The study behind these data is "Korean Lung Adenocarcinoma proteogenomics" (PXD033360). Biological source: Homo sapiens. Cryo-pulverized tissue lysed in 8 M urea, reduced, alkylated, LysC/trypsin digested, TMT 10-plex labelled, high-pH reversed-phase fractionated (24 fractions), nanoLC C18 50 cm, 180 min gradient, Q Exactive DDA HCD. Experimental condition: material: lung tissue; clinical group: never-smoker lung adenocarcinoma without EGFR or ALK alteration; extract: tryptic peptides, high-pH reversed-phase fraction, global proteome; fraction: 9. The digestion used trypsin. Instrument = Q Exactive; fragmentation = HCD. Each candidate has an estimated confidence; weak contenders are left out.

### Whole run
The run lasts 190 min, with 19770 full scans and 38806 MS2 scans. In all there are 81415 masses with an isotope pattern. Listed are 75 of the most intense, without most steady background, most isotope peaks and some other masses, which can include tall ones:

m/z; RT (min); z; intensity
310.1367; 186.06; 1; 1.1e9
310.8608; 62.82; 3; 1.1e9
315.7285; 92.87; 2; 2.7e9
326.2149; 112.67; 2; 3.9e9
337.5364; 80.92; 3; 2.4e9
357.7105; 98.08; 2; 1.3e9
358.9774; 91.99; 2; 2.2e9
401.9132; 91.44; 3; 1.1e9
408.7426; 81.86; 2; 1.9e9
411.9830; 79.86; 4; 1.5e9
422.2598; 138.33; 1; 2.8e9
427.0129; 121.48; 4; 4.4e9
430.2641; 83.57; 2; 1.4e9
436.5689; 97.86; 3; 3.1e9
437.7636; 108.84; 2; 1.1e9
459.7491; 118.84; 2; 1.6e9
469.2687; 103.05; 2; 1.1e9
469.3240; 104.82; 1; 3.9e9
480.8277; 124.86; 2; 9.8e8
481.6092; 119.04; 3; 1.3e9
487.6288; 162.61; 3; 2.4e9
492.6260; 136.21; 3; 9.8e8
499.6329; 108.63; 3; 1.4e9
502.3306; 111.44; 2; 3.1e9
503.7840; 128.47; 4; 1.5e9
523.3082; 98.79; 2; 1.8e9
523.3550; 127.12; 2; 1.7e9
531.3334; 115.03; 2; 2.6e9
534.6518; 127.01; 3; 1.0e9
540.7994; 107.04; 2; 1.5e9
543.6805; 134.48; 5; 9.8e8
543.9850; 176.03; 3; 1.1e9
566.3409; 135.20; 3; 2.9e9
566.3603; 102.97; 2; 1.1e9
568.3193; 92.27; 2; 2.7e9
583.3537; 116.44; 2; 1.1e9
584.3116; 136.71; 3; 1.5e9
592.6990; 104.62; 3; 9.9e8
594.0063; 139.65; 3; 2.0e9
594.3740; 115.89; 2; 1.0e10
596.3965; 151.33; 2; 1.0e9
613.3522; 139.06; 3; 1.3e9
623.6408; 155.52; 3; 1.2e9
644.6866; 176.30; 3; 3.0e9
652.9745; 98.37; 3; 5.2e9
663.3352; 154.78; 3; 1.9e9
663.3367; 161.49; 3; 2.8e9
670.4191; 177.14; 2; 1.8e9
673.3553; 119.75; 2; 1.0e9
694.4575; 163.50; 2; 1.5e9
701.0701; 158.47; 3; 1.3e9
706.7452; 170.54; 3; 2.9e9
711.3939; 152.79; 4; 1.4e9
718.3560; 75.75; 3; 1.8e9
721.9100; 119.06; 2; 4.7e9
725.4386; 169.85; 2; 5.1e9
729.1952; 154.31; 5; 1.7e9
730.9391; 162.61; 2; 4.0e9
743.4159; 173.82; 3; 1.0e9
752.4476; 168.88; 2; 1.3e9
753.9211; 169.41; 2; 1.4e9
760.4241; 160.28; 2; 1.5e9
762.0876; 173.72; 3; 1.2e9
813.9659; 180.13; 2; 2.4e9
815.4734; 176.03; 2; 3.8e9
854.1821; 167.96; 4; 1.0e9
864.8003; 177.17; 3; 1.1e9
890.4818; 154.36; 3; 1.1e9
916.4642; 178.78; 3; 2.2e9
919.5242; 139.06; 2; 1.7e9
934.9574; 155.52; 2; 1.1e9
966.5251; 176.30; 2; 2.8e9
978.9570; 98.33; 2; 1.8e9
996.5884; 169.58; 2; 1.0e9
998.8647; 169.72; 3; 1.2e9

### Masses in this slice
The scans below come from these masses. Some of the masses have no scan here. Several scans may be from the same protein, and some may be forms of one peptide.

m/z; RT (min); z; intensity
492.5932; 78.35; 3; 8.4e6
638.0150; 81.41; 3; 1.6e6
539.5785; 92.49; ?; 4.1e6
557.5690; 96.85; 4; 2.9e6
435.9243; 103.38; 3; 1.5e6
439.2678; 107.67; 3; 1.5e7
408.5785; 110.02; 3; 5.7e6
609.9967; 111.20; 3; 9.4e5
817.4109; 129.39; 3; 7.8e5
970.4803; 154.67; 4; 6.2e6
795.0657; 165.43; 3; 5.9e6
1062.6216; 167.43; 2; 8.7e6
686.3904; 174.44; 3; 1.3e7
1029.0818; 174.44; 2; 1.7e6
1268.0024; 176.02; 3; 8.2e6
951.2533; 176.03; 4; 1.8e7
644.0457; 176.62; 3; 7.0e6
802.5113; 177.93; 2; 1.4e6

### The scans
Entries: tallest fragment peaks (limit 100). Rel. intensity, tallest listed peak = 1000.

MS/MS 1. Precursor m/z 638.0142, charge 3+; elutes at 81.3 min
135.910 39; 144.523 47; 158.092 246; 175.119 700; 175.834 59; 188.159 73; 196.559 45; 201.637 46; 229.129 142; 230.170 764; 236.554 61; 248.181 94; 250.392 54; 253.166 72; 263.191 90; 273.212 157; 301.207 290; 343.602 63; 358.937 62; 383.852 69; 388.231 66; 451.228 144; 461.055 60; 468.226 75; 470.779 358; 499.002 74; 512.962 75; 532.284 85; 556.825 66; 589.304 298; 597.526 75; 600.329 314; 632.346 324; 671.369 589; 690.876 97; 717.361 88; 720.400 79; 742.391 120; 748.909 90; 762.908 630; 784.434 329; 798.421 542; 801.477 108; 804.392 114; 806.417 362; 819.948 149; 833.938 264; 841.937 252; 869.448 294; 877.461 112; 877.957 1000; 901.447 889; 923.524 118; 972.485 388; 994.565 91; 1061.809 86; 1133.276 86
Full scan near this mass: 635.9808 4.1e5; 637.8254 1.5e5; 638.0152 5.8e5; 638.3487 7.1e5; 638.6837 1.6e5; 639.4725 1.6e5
Call: (tmt)-AQGGGALRAPSQGSGAAAR, probability 99%
Fragment matches: y1-NH3 at 158.092, y1 at 175.119, y2-NH3 at 229.129, intact tag at 230.170, a1 at 273.212, b1 at 301.207, y4 at 388.231, y10^2 at 451.228, b8^2 at 470.779, y6 at 532.284, y7 at 589.304, b5 at 600.329, prec-NH3^3 at 632.346, b6 at 671.369, b13^2 at 690.876, y8 at 717.361, y17^2 at 742.391, b15^2 at 762.908, b16^2 at 798.421, y9 at 804.392, y18^2 at 806.417, b17^2 at 833.938, y10 at 901.447, b8-NH3 at 923.524, y11 at 972.485, b9-NH3 at 994.565

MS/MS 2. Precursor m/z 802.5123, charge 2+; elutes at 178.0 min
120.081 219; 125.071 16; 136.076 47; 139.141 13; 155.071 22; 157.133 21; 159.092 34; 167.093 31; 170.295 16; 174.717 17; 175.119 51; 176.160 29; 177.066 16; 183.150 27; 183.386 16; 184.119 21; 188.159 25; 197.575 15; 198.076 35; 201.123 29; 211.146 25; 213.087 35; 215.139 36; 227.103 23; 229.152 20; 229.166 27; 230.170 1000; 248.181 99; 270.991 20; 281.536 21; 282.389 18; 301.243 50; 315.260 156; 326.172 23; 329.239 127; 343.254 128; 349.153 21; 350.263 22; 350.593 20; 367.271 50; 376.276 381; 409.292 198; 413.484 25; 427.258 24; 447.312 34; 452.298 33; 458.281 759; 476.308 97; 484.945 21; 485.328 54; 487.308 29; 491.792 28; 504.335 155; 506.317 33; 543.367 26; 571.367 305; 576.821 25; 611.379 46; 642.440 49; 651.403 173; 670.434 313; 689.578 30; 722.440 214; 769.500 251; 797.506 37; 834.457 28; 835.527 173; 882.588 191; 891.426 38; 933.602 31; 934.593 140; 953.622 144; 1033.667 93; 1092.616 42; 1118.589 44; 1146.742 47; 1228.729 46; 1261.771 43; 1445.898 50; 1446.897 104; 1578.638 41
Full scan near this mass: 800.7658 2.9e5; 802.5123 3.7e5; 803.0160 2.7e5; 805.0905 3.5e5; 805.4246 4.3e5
Call: (tmt)-IDIVVLAFQK(tmt), probability 99%
Fragment matches: Imm-F at 120.081, intact tag at 230.170, a1 at 315.260, b1 at 343.254, y1 at 376.276, int DIVV at 427.258, b2 at 458.281, y2-NH3 at 487.308, y2 at 504.335, a3 at 543.367, b3 at 571.367, a4 at 642.440, y3 at 651.403, b4 at 670.434, y4 at 722.440, b5 at 769.500, y5 at 835.527, b6 at 882.588, y6 at 934.593, b7 at 953.622, y7 at 1033.667, y8 at 1146.742, y9 at 1261.771

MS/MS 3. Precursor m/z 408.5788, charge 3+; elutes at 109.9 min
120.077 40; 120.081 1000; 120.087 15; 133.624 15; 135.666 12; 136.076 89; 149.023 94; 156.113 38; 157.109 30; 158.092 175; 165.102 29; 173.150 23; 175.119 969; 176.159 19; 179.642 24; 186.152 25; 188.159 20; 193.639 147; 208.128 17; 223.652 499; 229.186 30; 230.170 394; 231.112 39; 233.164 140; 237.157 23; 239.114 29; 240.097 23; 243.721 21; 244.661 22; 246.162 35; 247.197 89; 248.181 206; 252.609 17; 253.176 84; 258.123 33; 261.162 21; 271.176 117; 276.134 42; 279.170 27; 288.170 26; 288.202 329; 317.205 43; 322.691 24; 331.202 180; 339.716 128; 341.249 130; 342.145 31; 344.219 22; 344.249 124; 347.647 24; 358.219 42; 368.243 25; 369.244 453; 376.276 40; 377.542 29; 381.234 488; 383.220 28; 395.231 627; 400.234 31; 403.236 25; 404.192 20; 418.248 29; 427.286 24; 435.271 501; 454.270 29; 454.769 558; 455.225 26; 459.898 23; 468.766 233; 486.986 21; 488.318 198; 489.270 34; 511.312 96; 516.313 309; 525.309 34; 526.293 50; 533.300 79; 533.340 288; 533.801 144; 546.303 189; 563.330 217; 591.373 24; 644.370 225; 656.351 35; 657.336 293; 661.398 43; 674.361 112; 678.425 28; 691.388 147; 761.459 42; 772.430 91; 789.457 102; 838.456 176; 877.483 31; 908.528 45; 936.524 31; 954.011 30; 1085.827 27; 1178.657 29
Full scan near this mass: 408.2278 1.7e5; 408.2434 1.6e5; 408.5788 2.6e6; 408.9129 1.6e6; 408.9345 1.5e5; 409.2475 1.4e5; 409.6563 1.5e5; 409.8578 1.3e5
Call: (tmt)-RFQQFIR, probability 99%
Fragment matches: Imm-F at 120.081, y1-H2O at 157.109, y1-NH3 at 158.092, y1 at 175.119, b1^2 at 193.639, intact tag at 230.170, int FI-CO at 233.164, int FI at 261.162, y2-NH3 at 271.176, int FQ at 276.134, y2 at 288.202, b3-NH3^2 at 322.691, b3^2 at 331.202, b4^2 at 395.231, int FQQ at 404.192, y3-NH3 at 418.248, y3 at 435.271, b5^2 at 468.766, b2-NH3 at 516.313, b6^2 at 525.309, b2 at 533.340, y4-NH3 at 546.303, y4 at 563.330, b3-NH3 at 644.370, b3 at 661.398, y5-NH3 at 674.361, y5 at 691.388, a4 at 761.459, b4-NH3 at 772.430, b4 at 789.457, y6 at 838.456, a5 at 908.528, b5 at 936.524

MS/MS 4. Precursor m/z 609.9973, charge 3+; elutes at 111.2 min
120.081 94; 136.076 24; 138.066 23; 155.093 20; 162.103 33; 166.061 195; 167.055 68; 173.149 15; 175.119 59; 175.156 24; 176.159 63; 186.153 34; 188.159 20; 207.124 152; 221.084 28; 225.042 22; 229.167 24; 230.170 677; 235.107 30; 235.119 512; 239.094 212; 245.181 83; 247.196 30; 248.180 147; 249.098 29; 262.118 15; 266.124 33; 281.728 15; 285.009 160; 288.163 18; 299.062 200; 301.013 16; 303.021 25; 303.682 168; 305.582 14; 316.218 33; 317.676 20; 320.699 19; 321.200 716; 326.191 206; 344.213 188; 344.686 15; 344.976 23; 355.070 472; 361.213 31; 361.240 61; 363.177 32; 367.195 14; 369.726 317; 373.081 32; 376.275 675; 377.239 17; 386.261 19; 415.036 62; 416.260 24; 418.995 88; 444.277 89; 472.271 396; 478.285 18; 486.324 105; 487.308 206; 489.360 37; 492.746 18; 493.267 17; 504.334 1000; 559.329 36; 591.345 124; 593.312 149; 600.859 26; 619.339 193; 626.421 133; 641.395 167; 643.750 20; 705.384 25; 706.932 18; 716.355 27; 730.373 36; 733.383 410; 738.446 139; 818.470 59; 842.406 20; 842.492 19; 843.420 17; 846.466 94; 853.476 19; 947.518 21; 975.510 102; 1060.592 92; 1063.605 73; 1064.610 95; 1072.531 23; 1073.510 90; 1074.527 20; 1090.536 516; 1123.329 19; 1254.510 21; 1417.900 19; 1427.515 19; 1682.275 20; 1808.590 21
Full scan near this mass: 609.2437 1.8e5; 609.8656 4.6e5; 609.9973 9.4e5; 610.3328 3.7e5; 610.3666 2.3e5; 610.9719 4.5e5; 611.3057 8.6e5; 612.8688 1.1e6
Call: (tmt)-NQFNLEDPHQK(tmt), probability 99%
Fragment matches: Imm-F at 120.081, int PH-CO at 207.124, intact tag at 230.170, int PH at 235.119, int FN at 262.118, int HQ at 266.124, a1 at 316.218, y3^2 at 321.200, b1 at 344.213, y4-NH3^2 at 361.213, int PHQ at 363.177, y4^2 at 369.726, y1 at 376.275, a2 at 444.277, b2 at 472.271, y2-H2O at 486.324, y2-NH3 at 487.308, y2 at 504.334, a3 at 591.345, b3 at 619.339, y3 at 641.395, a4 at 705.384, b4-NH3 at 716.355, b4 at 733.383, y4 at 738.446, a5 at 818.470, b5 at 846.466, y5 at 853.476, a6 at 947.518, b6 at 975.510, b7-H2O at 1072.531, b7-NH3 at 1073.510, b7 at 1090.536

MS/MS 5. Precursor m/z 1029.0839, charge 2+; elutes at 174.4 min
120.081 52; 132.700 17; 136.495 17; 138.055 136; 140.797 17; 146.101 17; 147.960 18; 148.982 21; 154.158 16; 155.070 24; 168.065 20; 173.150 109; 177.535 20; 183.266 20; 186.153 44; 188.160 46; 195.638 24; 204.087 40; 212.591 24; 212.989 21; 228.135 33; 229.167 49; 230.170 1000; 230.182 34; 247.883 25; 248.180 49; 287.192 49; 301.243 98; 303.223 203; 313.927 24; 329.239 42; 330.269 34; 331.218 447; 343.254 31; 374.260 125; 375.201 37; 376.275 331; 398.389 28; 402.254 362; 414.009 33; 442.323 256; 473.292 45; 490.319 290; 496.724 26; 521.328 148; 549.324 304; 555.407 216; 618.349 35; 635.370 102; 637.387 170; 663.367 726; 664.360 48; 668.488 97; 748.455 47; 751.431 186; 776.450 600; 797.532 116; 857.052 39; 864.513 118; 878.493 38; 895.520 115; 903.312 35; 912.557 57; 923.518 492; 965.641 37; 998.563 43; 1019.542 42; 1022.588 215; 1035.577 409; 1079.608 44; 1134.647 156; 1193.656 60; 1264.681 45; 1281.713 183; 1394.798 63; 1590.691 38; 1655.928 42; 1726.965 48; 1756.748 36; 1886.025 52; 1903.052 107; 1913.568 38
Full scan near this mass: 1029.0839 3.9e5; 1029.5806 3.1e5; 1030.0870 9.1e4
Call: (tmt)-TAFNLFVGNLNFNK(tmt), probability 99%
Fragment matches: Imm-F at 120.081, int NL at 228.135, intact tag at 230.170, a1 at 303.223, b1 at 331.218, a2 at 374.260, int FNL at 375.201, y1 at 376.275, b2 at 402.254, y2-NH3 at 473.292, y2 at 490.319, a3 at 521.328, b3 at 549.324, a4 at 635.370, y3 at 637.387, b4 at 663.367, a5 at 748.455, y4 at 751.431, b5 at 776.450, y5 at 864.513, a6 at 895.520, b6 at 923.518, b7 at 1022.588, y7 at 1035.577, b8 at 1079.608, y8 at 1134.647, b9 at 1193.656, y9-NH3 at 1264.681, y9 at 1281.713, y10 at 1394.798

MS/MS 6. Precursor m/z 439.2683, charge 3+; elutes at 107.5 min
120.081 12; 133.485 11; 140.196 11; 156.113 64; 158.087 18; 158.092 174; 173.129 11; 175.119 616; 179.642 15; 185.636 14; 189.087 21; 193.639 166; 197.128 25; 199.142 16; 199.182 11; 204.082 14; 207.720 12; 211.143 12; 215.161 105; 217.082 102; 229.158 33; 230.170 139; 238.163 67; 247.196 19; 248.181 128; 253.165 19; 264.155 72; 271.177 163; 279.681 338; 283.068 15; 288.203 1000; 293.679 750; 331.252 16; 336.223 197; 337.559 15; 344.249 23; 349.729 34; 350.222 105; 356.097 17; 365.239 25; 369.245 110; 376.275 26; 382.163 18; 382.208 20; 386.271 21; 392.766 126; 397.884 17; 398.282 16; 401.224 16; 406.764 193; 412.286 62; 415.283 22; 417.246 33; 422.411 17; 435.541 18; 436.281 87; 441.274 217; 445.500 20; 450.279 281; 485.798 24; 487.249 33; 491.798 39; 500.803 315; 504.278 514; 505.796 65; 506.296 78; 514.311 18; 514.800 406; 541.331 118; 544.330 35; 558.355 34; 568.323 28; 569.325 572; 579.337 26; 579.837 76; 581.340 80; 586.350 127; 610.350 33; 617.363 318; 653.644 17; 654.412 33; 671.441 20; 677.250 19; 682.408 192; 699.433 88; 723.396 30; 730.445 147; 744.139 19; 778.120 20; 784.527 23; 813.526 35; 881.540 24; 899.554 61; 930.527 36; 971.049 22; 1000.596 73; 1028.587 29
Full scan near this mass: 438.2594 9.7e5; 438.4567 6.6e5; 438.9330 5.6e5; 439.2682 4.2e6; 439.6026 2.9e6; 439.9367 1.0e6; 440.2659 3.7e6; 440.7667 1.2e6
Call: (tmt)-RAEIISEIR, probability 99%
Fragment matches: y1-NH3 at 158.092, y1 at 175.119, int SE-CO at 189.087, b1^2 at 193.639, int SE at 217.082, b2^2 at 229.158, intact tag at 230.170, y2-NH3 at 271.177, y2 at 288.203, b3^2 at 293.679, b4^2 at 350.222, b1 at 386.271, b5^2 at 406.764, y3 at 417.246, b6-H2O^2 at 441.274, b6^2 at 450.279, y4-NH3 at 487.249, y4 at 504.278, b7-H2O^2 at 505.796, b7-H2O^2 iso1 at 506.296, b7^2 at 514.800, a3 at 558.355, b3-NH3 at 569.325, b3 at 586.350, y5 at 617.363, a4 at 671.441, b4-NH3 at 682.408, b4 at 699.433, y6 at 730.445, b6-H2O at 881.540, b6 at 899.554, y8 at 930.527, a7 at 1000.596, b7 at 1028.587

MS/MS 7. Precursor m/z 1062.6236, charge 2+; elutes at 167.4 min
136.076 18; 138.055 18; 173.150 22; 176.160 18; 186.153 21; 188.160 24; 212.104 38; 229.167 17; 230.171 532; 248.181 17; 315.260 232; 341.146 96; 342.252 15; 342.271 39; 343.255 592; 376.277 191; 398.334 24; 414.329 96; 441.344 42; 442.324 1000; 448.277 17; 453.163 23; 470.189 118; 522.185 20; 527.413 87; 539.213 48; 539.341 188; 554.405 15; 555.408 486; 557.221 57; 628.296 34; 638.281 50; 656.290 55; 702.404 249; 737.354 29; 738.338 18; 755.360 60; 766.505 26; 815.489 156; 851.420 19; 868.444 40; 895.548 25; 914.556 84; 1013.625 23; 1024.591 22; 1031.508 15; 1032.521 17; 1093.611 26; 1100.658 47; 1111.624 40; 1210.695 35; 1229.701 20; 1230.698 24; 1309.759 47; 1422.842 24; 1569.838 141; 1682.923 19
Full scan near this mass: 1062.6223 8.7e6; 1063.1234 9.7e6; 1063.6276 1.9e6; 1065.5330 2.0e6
Call: (tmt)-IVIPNEESVVIYYK(tmt), probability 99%
Fragment matches: Imm-Y at 136.076, int PN at 212.104, intact tag at 230.171, a1 at 315.260, int PNE at 341.146, b1 at 343.255, y1 at 376.277, a2 at 414.329, b2 at 442.324, int PNEE at 470.189, a3 at 527.413, y2 at 539.341, b3 at 555.408, int PNEES at 557.221, int PNEESV at 656.290, y3 at 702.404, b5 at 766.505, y4 at 815.489, b6 at 895.548, y5 at 914.556, y6 at 1013.625, b7 at 1024.591, b8-H2O at 1093.611, y7 at 1100.658, b8 at 1111.624, b9 at 1210.695, y8 at 1229.701, y8 iso1 at 1230.698, b10 at 1309.759, b11 at 1422.842, y11 at 1569.838, y12 at 1682.923

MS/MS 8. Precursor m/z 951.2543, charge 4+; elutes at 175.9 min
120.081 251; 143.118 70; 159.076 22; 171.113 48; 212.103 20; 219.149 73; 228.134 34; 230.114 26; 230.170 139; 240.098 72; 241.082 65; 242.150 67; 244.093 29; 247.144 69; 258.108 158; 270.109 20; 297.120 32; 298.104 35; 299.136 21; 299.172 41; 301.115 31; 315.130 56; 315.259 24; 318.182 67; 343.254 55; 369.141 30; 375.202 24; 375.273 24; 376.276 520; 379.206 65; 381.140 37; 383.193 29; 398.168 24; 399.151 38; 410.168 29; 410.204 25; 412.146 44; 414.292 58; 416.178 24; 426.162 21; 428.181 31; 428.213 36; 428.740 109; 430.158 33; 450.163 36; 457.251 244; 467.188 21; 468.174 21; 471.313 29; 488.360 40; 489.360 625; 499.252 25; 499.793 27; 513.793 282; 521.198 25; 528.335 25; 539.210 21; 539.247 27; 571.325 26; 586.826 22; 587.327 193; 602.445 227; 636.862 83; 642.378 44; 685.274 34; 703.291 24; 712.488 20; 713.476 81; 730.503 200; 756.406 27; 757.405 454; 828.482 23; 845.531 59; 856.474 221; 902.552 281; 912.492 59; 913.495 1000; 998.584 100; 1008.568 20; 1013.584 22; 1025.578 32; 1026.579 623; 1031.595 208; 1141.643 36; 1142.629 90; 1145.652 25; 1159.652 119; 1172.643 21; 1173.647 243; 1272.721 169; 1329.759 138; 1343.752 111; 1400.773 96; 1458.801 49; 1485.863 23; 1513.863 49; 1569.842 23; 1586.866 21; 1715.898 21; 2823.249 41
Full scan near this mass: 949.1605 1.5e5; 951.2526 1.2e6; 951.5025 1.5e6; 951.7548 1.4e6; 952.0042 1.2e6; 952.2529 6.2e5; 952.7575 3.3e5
Call: (tmt)-LAGGNDVGIFVAGIQEGTSAEQEGLQEGDQILK(tmt), probability 99%
Fragment matches: Imm-F at 120.081, int GI-CO at 143.118, int GT at 159.076, int GI at 171.113, int FV-CO at 219.149, int VAG at 228.134, int QE-CO at 230.114, intact tag at 230.170, int QE-H2O at 240.098, int IQ at 242.150, int DQ at 244.093, int FV at 247.144, int QE at 258.108, int QEG-H2O at 297.120, int GIQ at 299.172, int GDQ at 301.115, int QEG at 315.130, a1 at 315.259, int GIF at 318.182, b1 at 343.254, int FVAG at 375.202, y1 at 376.276, b2 at 414.292, int QEGT at 416.178, int GIQE at 428.213, int QEGD at 430.158, b3 at 471.313, y2 at 489.360, b4 at 528.335, y8-H2O^2 at 571.325, y3 at 602.445, b5 at 642.378, y4-H2O at 712.488, y4-NH3 at 713.476, y4 at 730.503, b6 at 757.405, a7 at 828.482, y5 at 845.531, b7 at 856.474, y6 at 902.552, b8 at 913.495, a9 at 998.584, b9-H2O at 1008.568, y7-H2O at 1013.584, b9 at 1026.579, y7 at 1031.595, y8-H2O at 1141.643, y8-NH3 at 1142.629, a10 at 1145.652, y8 at 1159.652, b10 at 1173.647, b11 at 1272.721, y10 at 1329.759, b12 at 1343.752, b13 at 1400.773, y11 at 1458.801, a14 at 1485.863, b14 at 1513.863, y12-NH3 at 1569.842, y12 at 1586.866, y13 at 1715.898

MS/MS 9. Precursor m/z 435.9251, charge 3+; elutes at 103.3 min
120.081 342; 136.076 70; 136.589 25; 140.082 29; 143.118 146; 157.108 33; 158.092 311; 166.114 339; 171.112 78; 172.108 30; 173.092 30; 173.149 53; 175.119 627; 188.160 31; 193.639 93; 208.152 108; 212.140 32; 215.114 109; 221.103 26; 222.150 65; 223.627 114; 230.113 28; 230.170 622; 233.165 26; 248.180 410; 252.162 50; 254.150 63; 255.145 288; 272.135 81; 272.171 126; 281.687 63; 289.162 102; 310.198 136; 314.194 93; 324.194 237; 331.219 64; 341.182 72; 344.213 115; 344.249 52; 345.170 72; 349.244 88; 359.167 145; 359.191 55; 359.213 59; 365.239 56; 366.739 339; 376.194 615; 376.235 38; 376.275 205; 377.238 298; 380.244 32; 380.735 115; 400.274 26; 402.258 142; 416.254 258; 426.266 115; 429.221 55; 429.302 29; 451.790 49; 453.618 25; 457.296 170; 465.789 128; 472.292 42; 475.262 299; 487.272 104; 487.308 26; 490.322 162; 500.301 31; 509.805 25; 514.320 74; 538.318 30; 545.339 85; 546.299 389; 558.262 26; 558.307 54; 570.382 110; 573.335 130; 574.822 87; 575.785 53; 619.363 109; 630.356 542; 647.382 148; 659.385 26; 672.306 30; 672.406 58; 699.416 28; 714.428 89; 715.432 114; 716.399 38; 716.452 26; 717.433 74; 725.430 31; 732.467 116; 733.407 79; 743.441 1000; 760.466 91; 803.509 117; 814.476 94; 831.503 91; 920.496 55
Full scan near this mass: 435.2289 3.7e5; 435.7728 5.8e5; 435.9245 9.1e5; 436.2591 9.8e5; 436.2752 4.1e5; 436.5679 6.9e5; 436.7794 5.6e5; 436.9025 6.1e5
Call: (tmt)-RGFGIAVSGGR, probability 99%
Fragment matches: Imm-F at 120.081, int GI-CO at 143.118, y1-H2O at 157.108, y1-NH3 at 158.092, int GI at 171.112, y1 at 175.119, b1^2 at 193.639, y2-NH3 at 215.114, b2^2 at 222.150, intact tag at 230.170, y3-NH3 at 272.135, y3 at 289.162, b4^2 at 324.194, y4-NH3 at 359.167, y4 at 376.194, b5^2 at 380.735, b6^2 at 416.254, b2-NH3 at 426.266, b7^2 at 465.789, y5 at 475.262, b8-H2O^2 at 500.301, y6 at 546.299, b3-NH3 at 573.335, b4-NH3 at 630.356, b4 at 647.382, y7 at 659.385, y8 at 716.399, a5 at 732.467, b5-NH3 at 743.441, b5 at 760.466, a6 at 803.509, b6-NH3 at 814.476, b6 at 831.503, y10 at 920.496

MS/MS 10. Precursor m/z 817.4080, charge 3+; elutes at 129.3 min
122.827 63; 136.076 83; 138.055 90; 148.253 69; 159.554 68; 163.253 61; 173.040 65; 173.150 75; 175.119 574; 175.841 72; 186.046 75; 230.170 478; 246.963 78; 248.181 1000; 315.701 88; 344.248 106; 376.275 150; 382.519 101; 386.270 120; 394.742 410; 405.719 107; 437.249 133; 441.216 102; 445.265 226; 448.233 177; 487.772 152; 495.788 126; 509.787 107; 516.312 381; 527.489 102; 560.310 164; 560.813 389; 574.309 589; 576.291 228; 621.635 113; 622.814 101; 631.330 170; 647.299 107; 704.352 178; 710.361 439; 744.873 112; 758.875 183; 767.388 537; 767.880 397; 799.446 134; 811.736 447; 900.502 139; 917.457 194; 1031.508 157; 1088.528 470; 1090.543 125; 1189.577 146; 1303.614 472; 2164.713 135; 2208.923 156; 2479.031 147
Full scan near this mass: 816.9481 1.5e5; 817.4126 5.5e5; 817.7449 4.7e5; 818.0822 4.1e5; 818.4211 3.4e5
Call: (tmt)-RFPWTTENTGNVNQQC(cam)IR, probability 99%
Fragment matches: y1 at 175.119, intact tag at 230.170, b3^2 at 315.701, b1 at 386.270, y3 at 448.233, b6^2 at 509.787, b2-NH3 at 516.312, b7^2 at 574.309, y4 at 576.291, b8-NH3^2 at 622.814, b8^2 at 631.330, y5 at 704.352, b10^2 at 710.361, b11-NH3^2 at 758.875, b11^2 at 767.388, b4-NH3 at 799.446, prec-NH3^3 at 811.736, b5-NH3 at 900.502, y7 at 917.457, y8 at 1031.508, y9 at 1088.528, y10 at 1189.577, y11 at 1303.614

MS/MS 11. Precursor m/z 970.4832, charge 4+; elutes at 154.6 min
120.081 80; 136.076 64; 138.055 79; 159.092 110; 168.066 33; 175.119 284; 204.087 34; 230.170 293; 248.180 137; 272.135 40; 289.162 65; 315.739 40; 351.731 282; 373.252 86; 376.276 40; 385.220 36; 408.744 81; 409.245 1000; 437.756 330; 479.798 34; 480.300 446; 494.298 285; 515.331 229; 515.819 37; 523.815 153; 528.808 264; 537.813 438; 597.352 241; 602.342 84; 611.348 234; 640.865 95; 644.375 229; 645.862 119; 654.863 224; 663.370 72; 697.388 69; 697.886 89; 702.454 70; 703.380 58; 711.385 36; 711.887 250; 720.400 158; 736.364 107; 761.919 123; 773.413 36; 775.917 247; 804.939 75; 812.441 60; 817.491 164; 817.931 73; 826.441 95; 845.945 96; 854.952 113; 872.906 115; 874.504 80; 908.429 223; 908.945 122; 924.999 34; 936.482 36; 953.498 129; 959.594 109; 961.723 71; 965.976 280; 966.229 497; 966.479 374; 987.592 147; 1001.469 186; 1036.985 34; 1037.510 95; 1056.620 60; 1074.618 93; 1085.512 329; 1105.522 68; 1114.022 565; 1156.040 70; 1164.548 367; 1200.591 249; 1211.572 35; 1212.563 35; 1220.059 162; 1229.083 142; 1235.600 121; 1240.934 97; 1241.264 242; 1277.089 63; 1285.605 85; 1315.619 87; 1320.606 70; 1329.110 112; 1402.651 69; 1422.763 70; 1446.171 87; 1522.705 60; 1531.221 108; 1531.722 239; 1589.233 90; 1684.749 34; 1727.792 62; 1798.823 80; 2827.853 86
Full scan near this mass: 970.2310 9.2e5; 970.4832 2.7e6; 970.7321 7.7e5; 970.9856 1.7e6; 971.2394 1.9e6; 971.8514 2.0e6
Call: (tmt)-K(tmt)DDGISFSNQTGPAWAGSERDYTYEELLNR as its M+1 isotope, probability 99%
Fragment matches: Imm-F at 120.081, Imm-Y at 136.076, Imm-W at 159.092, y1 at 175.119, intact tag at 230.170, y2-NH3 at 272.135, y2 at 289.162, b2^2 at 351.731, y3-NH3 at 385.220, b3^2 at 409.245, b4^2 at 437.756, b5^2 at 494.298, y4 at 515.331, b6-H2O^2 at 528.808, b6^2 at 537.813, b7-H2O^2 at 602.342, b7^2 at 611.348, y5 at 644.375, b8-H2O^2 at 645.862, b8^2 at 654.863, b2 at 702.454, b9^2 at 711.887, y11^2 at 736.364, y6 at 773.413, b10^2 at 775.917, b3 at 817.491, b11-NH3^2 at 817.931, b11^2 at 826.441, b12-H2O^2 at 845.945, b12^2 at 854.952, y14^2 at 872.906, b4 at 874.504, y15^2 at 908.429, y7 at 936.482, a5 at 959.594, prec-NH3^4 at 965.976, prec-NH3^4 iso1 at 966.229, prec-NH3^4 iso2 at 966.479, b5 at 987.592, y16^2 at 1001.469, y17^2 at 1036.985, b6-H2O at 1056.620, b6 at 1074.618, y18^2 at 1085.512, y19-NH3^2 at 1105.522, y19^2 at 1114.022, y20-NH3^2 at 1156.040, y20^2 at 1164.548, y9 at 1200.591, y21-NH3^2 at 1220.059, y22-NH3^2 at 1277.089, y22^2 at 1285.605, y10 at 1315.619, y23-NH3^2 at 1320.606, y23^2 at 1329.110, y24^2 at 1402.651, b9 at 1422.763, y25^2 at 1446.171, y27-NH3^2 at 1522.705, y27^2 at 1531.221, y27^2 iso1 at 1531.722, y14-NH3 at 1727.792, y15-NH3 at 1798.823

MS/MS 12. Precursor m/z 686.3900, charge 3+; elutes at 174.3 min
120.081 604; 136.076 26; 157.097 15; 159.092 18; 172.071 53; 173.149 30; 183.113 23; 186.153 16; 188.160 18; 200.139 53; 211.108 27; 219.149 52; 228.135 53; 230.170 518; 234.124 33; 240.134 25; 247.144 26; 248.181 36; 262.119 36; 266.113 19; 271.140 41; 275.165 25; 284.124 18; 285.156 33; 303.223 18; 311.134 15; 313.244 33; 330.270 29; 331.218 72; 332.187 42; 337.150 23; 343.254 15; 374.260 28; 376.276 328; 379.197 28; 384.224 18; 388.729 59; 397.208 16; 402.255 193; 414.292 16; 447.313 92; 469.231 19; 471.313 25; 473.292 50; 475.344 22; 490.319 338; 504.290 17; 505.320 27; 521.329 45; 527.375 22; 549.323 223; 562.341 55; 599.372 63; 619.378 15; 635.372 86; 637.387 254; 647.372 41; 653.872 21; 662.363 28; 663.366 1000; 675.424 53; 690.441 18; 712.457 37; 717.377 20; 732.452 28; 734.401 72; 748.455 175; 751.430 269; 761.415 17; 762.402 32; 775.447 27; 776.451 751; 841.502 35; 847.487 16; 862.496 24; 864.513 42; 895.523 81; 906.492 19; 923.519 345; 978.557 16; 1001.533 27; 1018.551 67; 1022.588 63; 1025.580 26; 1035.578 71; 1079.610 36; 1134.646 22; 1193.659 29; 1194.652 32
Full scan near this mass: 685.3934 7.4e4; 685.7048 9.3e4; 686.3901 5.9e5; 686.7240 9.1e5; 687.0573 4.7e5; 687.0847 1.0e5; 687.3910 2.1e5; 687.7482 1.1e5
The same neutral mass as scan 5, at another charge and at about the same time. Recurring here: that scan's b9, y1, y2, y3, y4, y5, y7 and y8.
Call: (tmt)-TAFNLFVGNLNFNK(tmt), probability 99%
Fragment matches: Imm-F at 120.081, int VG at 157.097, int GN at 172.071, int NL-CO at 200.139, int FV-CO at 219.149, int NL at 228.135, intact tag at 230.170, int FN-CO at 234.124, int FV at 247.144, int FN at 262.119, int VGN at 271.140, int GNL at 285.156, a1 at 303.223, b1 at 331.218, a2 at 374.260, y1 at 376.276, int VGNL at 384.224, b2 at 402.255, y2-NH3 at 473.292, y2 at 490.319, a3 at 521.329, b3 at 549.323, y3-H2O at 619.378, a4 at 635.372, y3 at 637.387, b4 at 663.366, y4-NH3 at 734.401, a5 at 748.455, y4 at 751.430, b5 at 776.451, y5-NH3 at 847.487, y5 at 864.513, a6 at 895.523, b6-NH3 at 906.492, b6 at 923.519, y6 at 978.557, y7-NH3 at 1018.551, b7 at 1022.588, y7 at 1035.578, b8 at 1079.610, y8 at 1134.646, b9 at 1193.659, b9 iso1 at 1194.652

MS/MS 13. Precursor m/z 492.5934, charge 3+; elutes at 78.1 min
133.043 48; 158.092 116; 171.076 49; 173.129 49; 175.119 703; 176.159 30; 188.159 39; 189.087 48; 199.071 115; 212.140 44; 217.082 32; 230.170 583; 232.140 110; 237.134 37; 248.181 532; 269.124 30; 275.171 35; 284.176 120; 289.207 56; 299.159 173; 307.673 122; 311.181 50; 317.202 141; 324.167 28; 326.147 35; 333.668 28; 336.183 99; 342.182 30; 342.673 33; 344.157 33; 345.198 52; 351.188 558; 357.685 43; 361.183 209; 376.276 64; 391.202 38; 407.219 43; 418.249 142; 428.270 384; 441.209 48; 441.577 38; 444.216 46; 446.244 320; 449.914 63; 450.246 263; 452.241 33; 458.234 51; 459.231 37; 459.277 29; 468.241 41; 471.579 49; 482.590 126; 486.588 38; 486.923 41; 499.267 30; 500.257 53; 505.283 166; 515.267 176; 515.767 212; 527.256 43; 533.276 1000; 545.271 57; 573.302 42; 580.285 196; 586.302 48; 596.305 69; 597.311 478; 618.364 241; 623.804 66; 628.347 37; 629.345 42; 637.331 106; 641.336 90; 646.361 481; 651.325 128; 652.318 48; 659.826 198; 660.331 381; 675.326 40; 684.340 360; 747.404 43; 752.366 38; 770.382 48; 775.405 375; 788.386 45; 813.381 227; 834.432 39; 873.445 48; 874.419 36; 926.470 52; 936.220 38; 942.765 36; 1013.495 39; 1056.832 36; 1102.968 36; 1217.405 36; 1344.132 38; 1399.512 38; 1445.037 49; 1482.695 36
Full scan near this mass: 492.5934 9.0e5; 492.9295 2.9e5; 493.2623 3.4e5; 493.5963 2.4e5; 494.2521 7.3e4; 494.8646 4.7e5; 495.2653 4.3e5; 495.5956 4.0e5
Call: (tmt)-SESLESPRGER, probability 99%
Fragment matches: y1-NH3 at 158.092, y1 at 175.119, int ES-CO at 189.087, int ES-H2O at 199.071, int ES at 217.082, intact tag at 230.170, a1 at 289.207, y5-NH3^2 at 299.159, y5^2 at 307.673, int PRG at 311.181, b1 at 317.202, y6-H2O^2 at 342.182, y6-NH3^2 at 342.673, y3-NH3 at 344.157, y6^2 at 351.188, y3 at 361.183, a2 at 418.249, b2 at 446.244, prec-H2O^3 at 486.588, prec-H2O^3 iso1 at 486.923, y4-NH3 at 500.257, a3 at 505.283, b3-H2O at 515.267, y9^2 at 515.767, b3 at 533.276, y10^2 at 580.285, y5-NH3 at 597.311, a4 at 618.364, b4-H2O at 628.347, b4 at 646.361, b10^2 at 651.325, y6-NH3 at 684.340, a5 at 747.404, b5 at 775.405, y7-NH3 at 813.381, y8-NH3 at 926.470, y9-NH3 at 1013.495

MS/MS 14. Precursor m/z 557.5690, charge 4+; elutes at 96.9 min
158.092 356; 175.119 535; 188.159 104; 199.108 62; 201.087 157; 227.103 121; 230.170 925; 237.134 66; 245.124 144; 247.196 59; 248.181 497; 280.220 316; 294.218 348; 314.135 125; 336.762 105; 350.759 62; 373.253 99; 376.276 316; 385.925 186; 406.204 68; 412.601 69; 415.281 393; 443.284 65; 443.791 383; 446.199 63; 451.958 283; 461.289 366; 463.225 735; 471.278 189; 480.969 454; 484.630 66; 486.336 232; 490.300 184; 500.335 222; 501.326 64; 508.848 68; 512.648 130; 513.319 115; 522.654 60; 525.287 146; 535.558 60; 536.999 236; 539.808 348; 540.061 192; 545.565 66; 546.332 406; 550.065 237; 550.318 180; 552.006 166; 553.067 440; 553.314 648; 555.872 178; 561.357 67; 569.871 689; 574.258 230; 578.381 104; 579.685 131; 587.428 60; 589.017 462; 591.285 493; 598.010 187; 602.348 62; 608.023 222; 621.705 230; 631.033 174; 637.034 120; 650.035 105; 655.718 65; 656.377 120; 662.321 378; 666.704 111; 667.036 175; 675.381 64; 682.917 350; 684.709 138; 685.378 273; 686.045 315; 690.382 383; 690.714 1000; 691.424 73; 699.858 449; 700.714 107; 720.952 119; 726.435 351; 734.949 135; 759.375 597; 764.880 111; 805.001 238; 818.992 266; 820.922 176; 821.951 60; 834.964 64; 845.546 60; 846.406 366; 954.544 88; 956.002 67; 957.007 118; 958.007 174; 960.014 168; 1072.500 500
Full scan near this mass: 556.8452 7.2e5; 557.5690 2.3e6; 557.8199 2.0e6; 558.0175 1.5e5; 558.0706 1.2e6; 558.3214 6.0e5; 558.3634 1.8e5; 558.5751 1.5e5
Call: (tmt)-K(tmt)LEGIRPESPAQGSGSR, probability 99%
Fragment matches: y1-NH3 at 158.092, y1 at 175.119, int PE-CO at 199.108, int PE at 227.103, intact tag at 230.170, y2-NH3 at 245.124, b1^2 at 294.218, int PES at 314.135, b2^2 at 350.759, b6^3 at 385.925, y4 at 406.204, b3^2 at 415.281, b4^2 at 443.791, y5-NH3 at 446.199, b8^3 at 461.289, y5 at 463.225, b9^3 at 490.300, b5^2 at 500.335, b10^3 at 522.654, b11^3 at 546.332, prec-H2O^4 at 553.067, prec-NH3^4 at 553.314, b6-NH3^2 at 569.871, y6-NH3 at 574.258, b6^2 at 578.381, b1 at 587.428, b12^3 at 589.017, y6 at 591.285, b13^3 at 608.023, b14^3 at 637.034, y7 at 662.321, b8-NH3^2 at 682.917, y14^2 at 699.858, b9-NH3^2 at 726.435, b9^2 at 734.949, y8 at 759.375, b11^2 at 818.992, y16^2 at 820.922, y9 at 846.406, y11 at 1072.500

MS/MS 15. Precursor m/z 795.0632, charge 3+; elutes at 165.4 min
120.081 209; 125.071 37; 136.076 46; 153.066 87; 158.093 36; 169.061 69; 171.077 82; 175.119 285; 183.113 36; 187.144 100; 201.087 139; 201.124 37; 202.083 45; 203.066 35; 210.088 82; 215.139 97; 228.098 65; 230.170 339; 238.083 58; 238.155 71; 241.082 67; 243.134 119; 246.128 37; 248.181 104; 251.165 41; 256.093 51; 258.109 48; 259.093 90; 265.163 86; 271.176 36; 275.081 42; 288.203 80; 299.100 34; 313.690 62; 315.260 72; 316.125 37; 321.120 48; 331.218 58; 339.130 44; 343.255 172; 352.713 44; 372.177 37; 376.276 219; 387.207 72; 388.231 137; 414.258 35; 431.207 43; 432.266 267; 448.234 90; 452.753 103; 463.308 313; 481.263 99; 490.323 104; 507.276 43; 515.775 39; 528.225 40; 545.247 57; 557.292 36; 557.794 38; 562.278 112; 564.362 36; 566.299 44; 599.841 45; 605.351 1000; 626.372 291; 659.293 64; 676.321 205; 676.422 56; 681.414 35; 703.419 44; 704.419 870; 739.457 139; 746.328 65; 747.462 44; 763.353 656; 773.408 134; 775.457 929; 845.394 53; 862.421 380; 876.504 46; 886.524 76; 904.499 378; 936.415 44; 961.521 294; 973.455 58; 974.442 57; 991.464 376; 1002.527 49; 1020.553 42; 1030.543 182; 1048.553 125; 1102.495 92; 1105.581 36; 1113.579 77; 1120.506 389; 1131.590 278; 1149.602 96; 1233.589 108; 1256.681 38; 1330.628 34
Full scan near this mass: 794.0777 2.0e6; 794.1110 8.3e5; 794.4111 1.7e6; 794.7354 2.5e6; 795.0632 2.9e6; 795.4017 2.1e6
Call: (tmt)-LFDVAEGSTLEEVSNNC(cam)IR as its M+1 isotope, probability 99%
Fragment matches: Imm-F at 120.081, y1-NH3 at 158.093, y1 at 175.119, int TL-CO at 187.144, int AE at 201.087, int SN at 202.083, int TL at 215.139, intact tag at 230.170, int EE-H2O at 241.082, int LE at 243.134, int AEG at 258.109, int EE at 259.093, y2-NH3 at 271.176, int NC(cam) at 275.081, y2 at 288.203, a1 at 315.260, int SNN at 316.125, b1 at 343.255, int LEE at 372.177, y3-NH3 at 431.207, y3 at 448.234, b2 at 490.323, y4-NH3 at 545.247, y4 at 562.278, b3 at 605.351, y5-NH3 at 659.293, y5 at 676.321, a4 at 676.422, b4 at 704.419, y6-NH3 at 746.328, a5 at 747.462, y6 at 763.353, b5 at 775.457, y7-NH3 at 845.394, y7 at 862.421, a6 at 876.504, b6 at 904.499, b7 at 961.521, y8-H2O at 973.455, y8-NH3 at 974.442, y8 at 991.464, a8 at 1020.553, b8-H2O at 1030.543, b8 at 1048.553, y9-H2O at 1102.495, y9 at 1120.506, b9-H2O at 1131.590, b9 at 1149.602, y10 at 1233.589

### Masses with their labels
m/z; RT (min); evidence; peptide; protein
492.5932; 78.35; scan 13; (tmt)-SESLESPRGER; ARHGEF2
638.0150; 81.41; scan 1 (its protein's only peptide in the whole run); (tmt)-AQGGGALRAPSQGSGAAAR; PRSS22 (rests on one peptide)
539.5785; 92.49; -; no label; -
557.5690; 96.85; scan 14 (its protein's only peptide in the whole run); (tmt)-K(tmt)LEGIRPESPAQGSGSR; PALD1 (rests on one peptide)
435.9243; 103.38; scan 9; (tmt)-RGFGIAVSGGR; TJP2
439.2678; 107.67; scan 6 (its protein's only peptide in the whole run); (tmt)-RAEIISEIR; OAS3 (rests on one peptide)
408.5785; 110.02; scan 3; (tmt)-RFQQFIR; ARHGEF2
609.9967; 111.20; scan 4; (tmt)-NQFNLEDPHQK(tmt); PDE5A
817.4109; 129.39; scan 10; (tmt)-RFPWTTENTGNVNQQC(cam)IR; PDE5A
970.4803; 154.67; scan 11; (tmt)-K(tmt)DDGISFSNQTGPAWAGSERDYTYEELLNR as its M+1 isotope; EIF2S2
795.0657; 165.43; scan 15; (tmt)-LFDVAEGSTLEEVSNNC(cam)IR as its M+1 isotope; PDE5A
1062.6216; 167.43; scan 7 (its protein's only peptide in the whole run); (tmt)-IVIPNEESVVIYYK(tmt); MTREX (rests on one peptide)
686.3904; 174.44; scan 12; (tmt)-TAFNLFVGNLNFNK(tmt); NCL
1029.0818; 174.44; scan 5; (tmt)-TAFNLFVGNLNFNK(tmt); NCL
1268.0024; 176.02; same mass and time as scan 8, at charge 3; (tmt)-LAGGNDVGIFVAGIQEGTSAEQEGLQEGDQILK(tmt); TJP2
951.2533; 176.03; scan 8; (tmt)-LAGGNDVGIFVAGIQEGTSAEQEGLQEGDQILK(tmt); TJP2
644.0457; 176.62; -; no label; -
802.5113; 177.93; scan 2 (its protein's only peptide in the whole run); (tmt)-IDIVVLAFQK(tmt); CD4 (rests on one peptide)

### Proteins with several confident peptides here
- Scans 3 and 13: 2 peptides of Rho guanine nucleotide exchange factor 2 (ARHGEF2, Q92974). These scans cover residues 361-367 and 643-653 of its 986 residues.
- Scans 4, 10 and 15: 3 peptides of cGMP-specific 3',5'-cyclic phosphodiesterase (PDE5A, O76074). These scans cover residues 204-222, 432-449 and 742-752 of its 875 residues.
- Scans 8 and 9: 2 peptides of Tight junction protein 2 (TJP2, Q9UDY2). These scans cover residues 42-52 and 525-557 of its 1190 residues.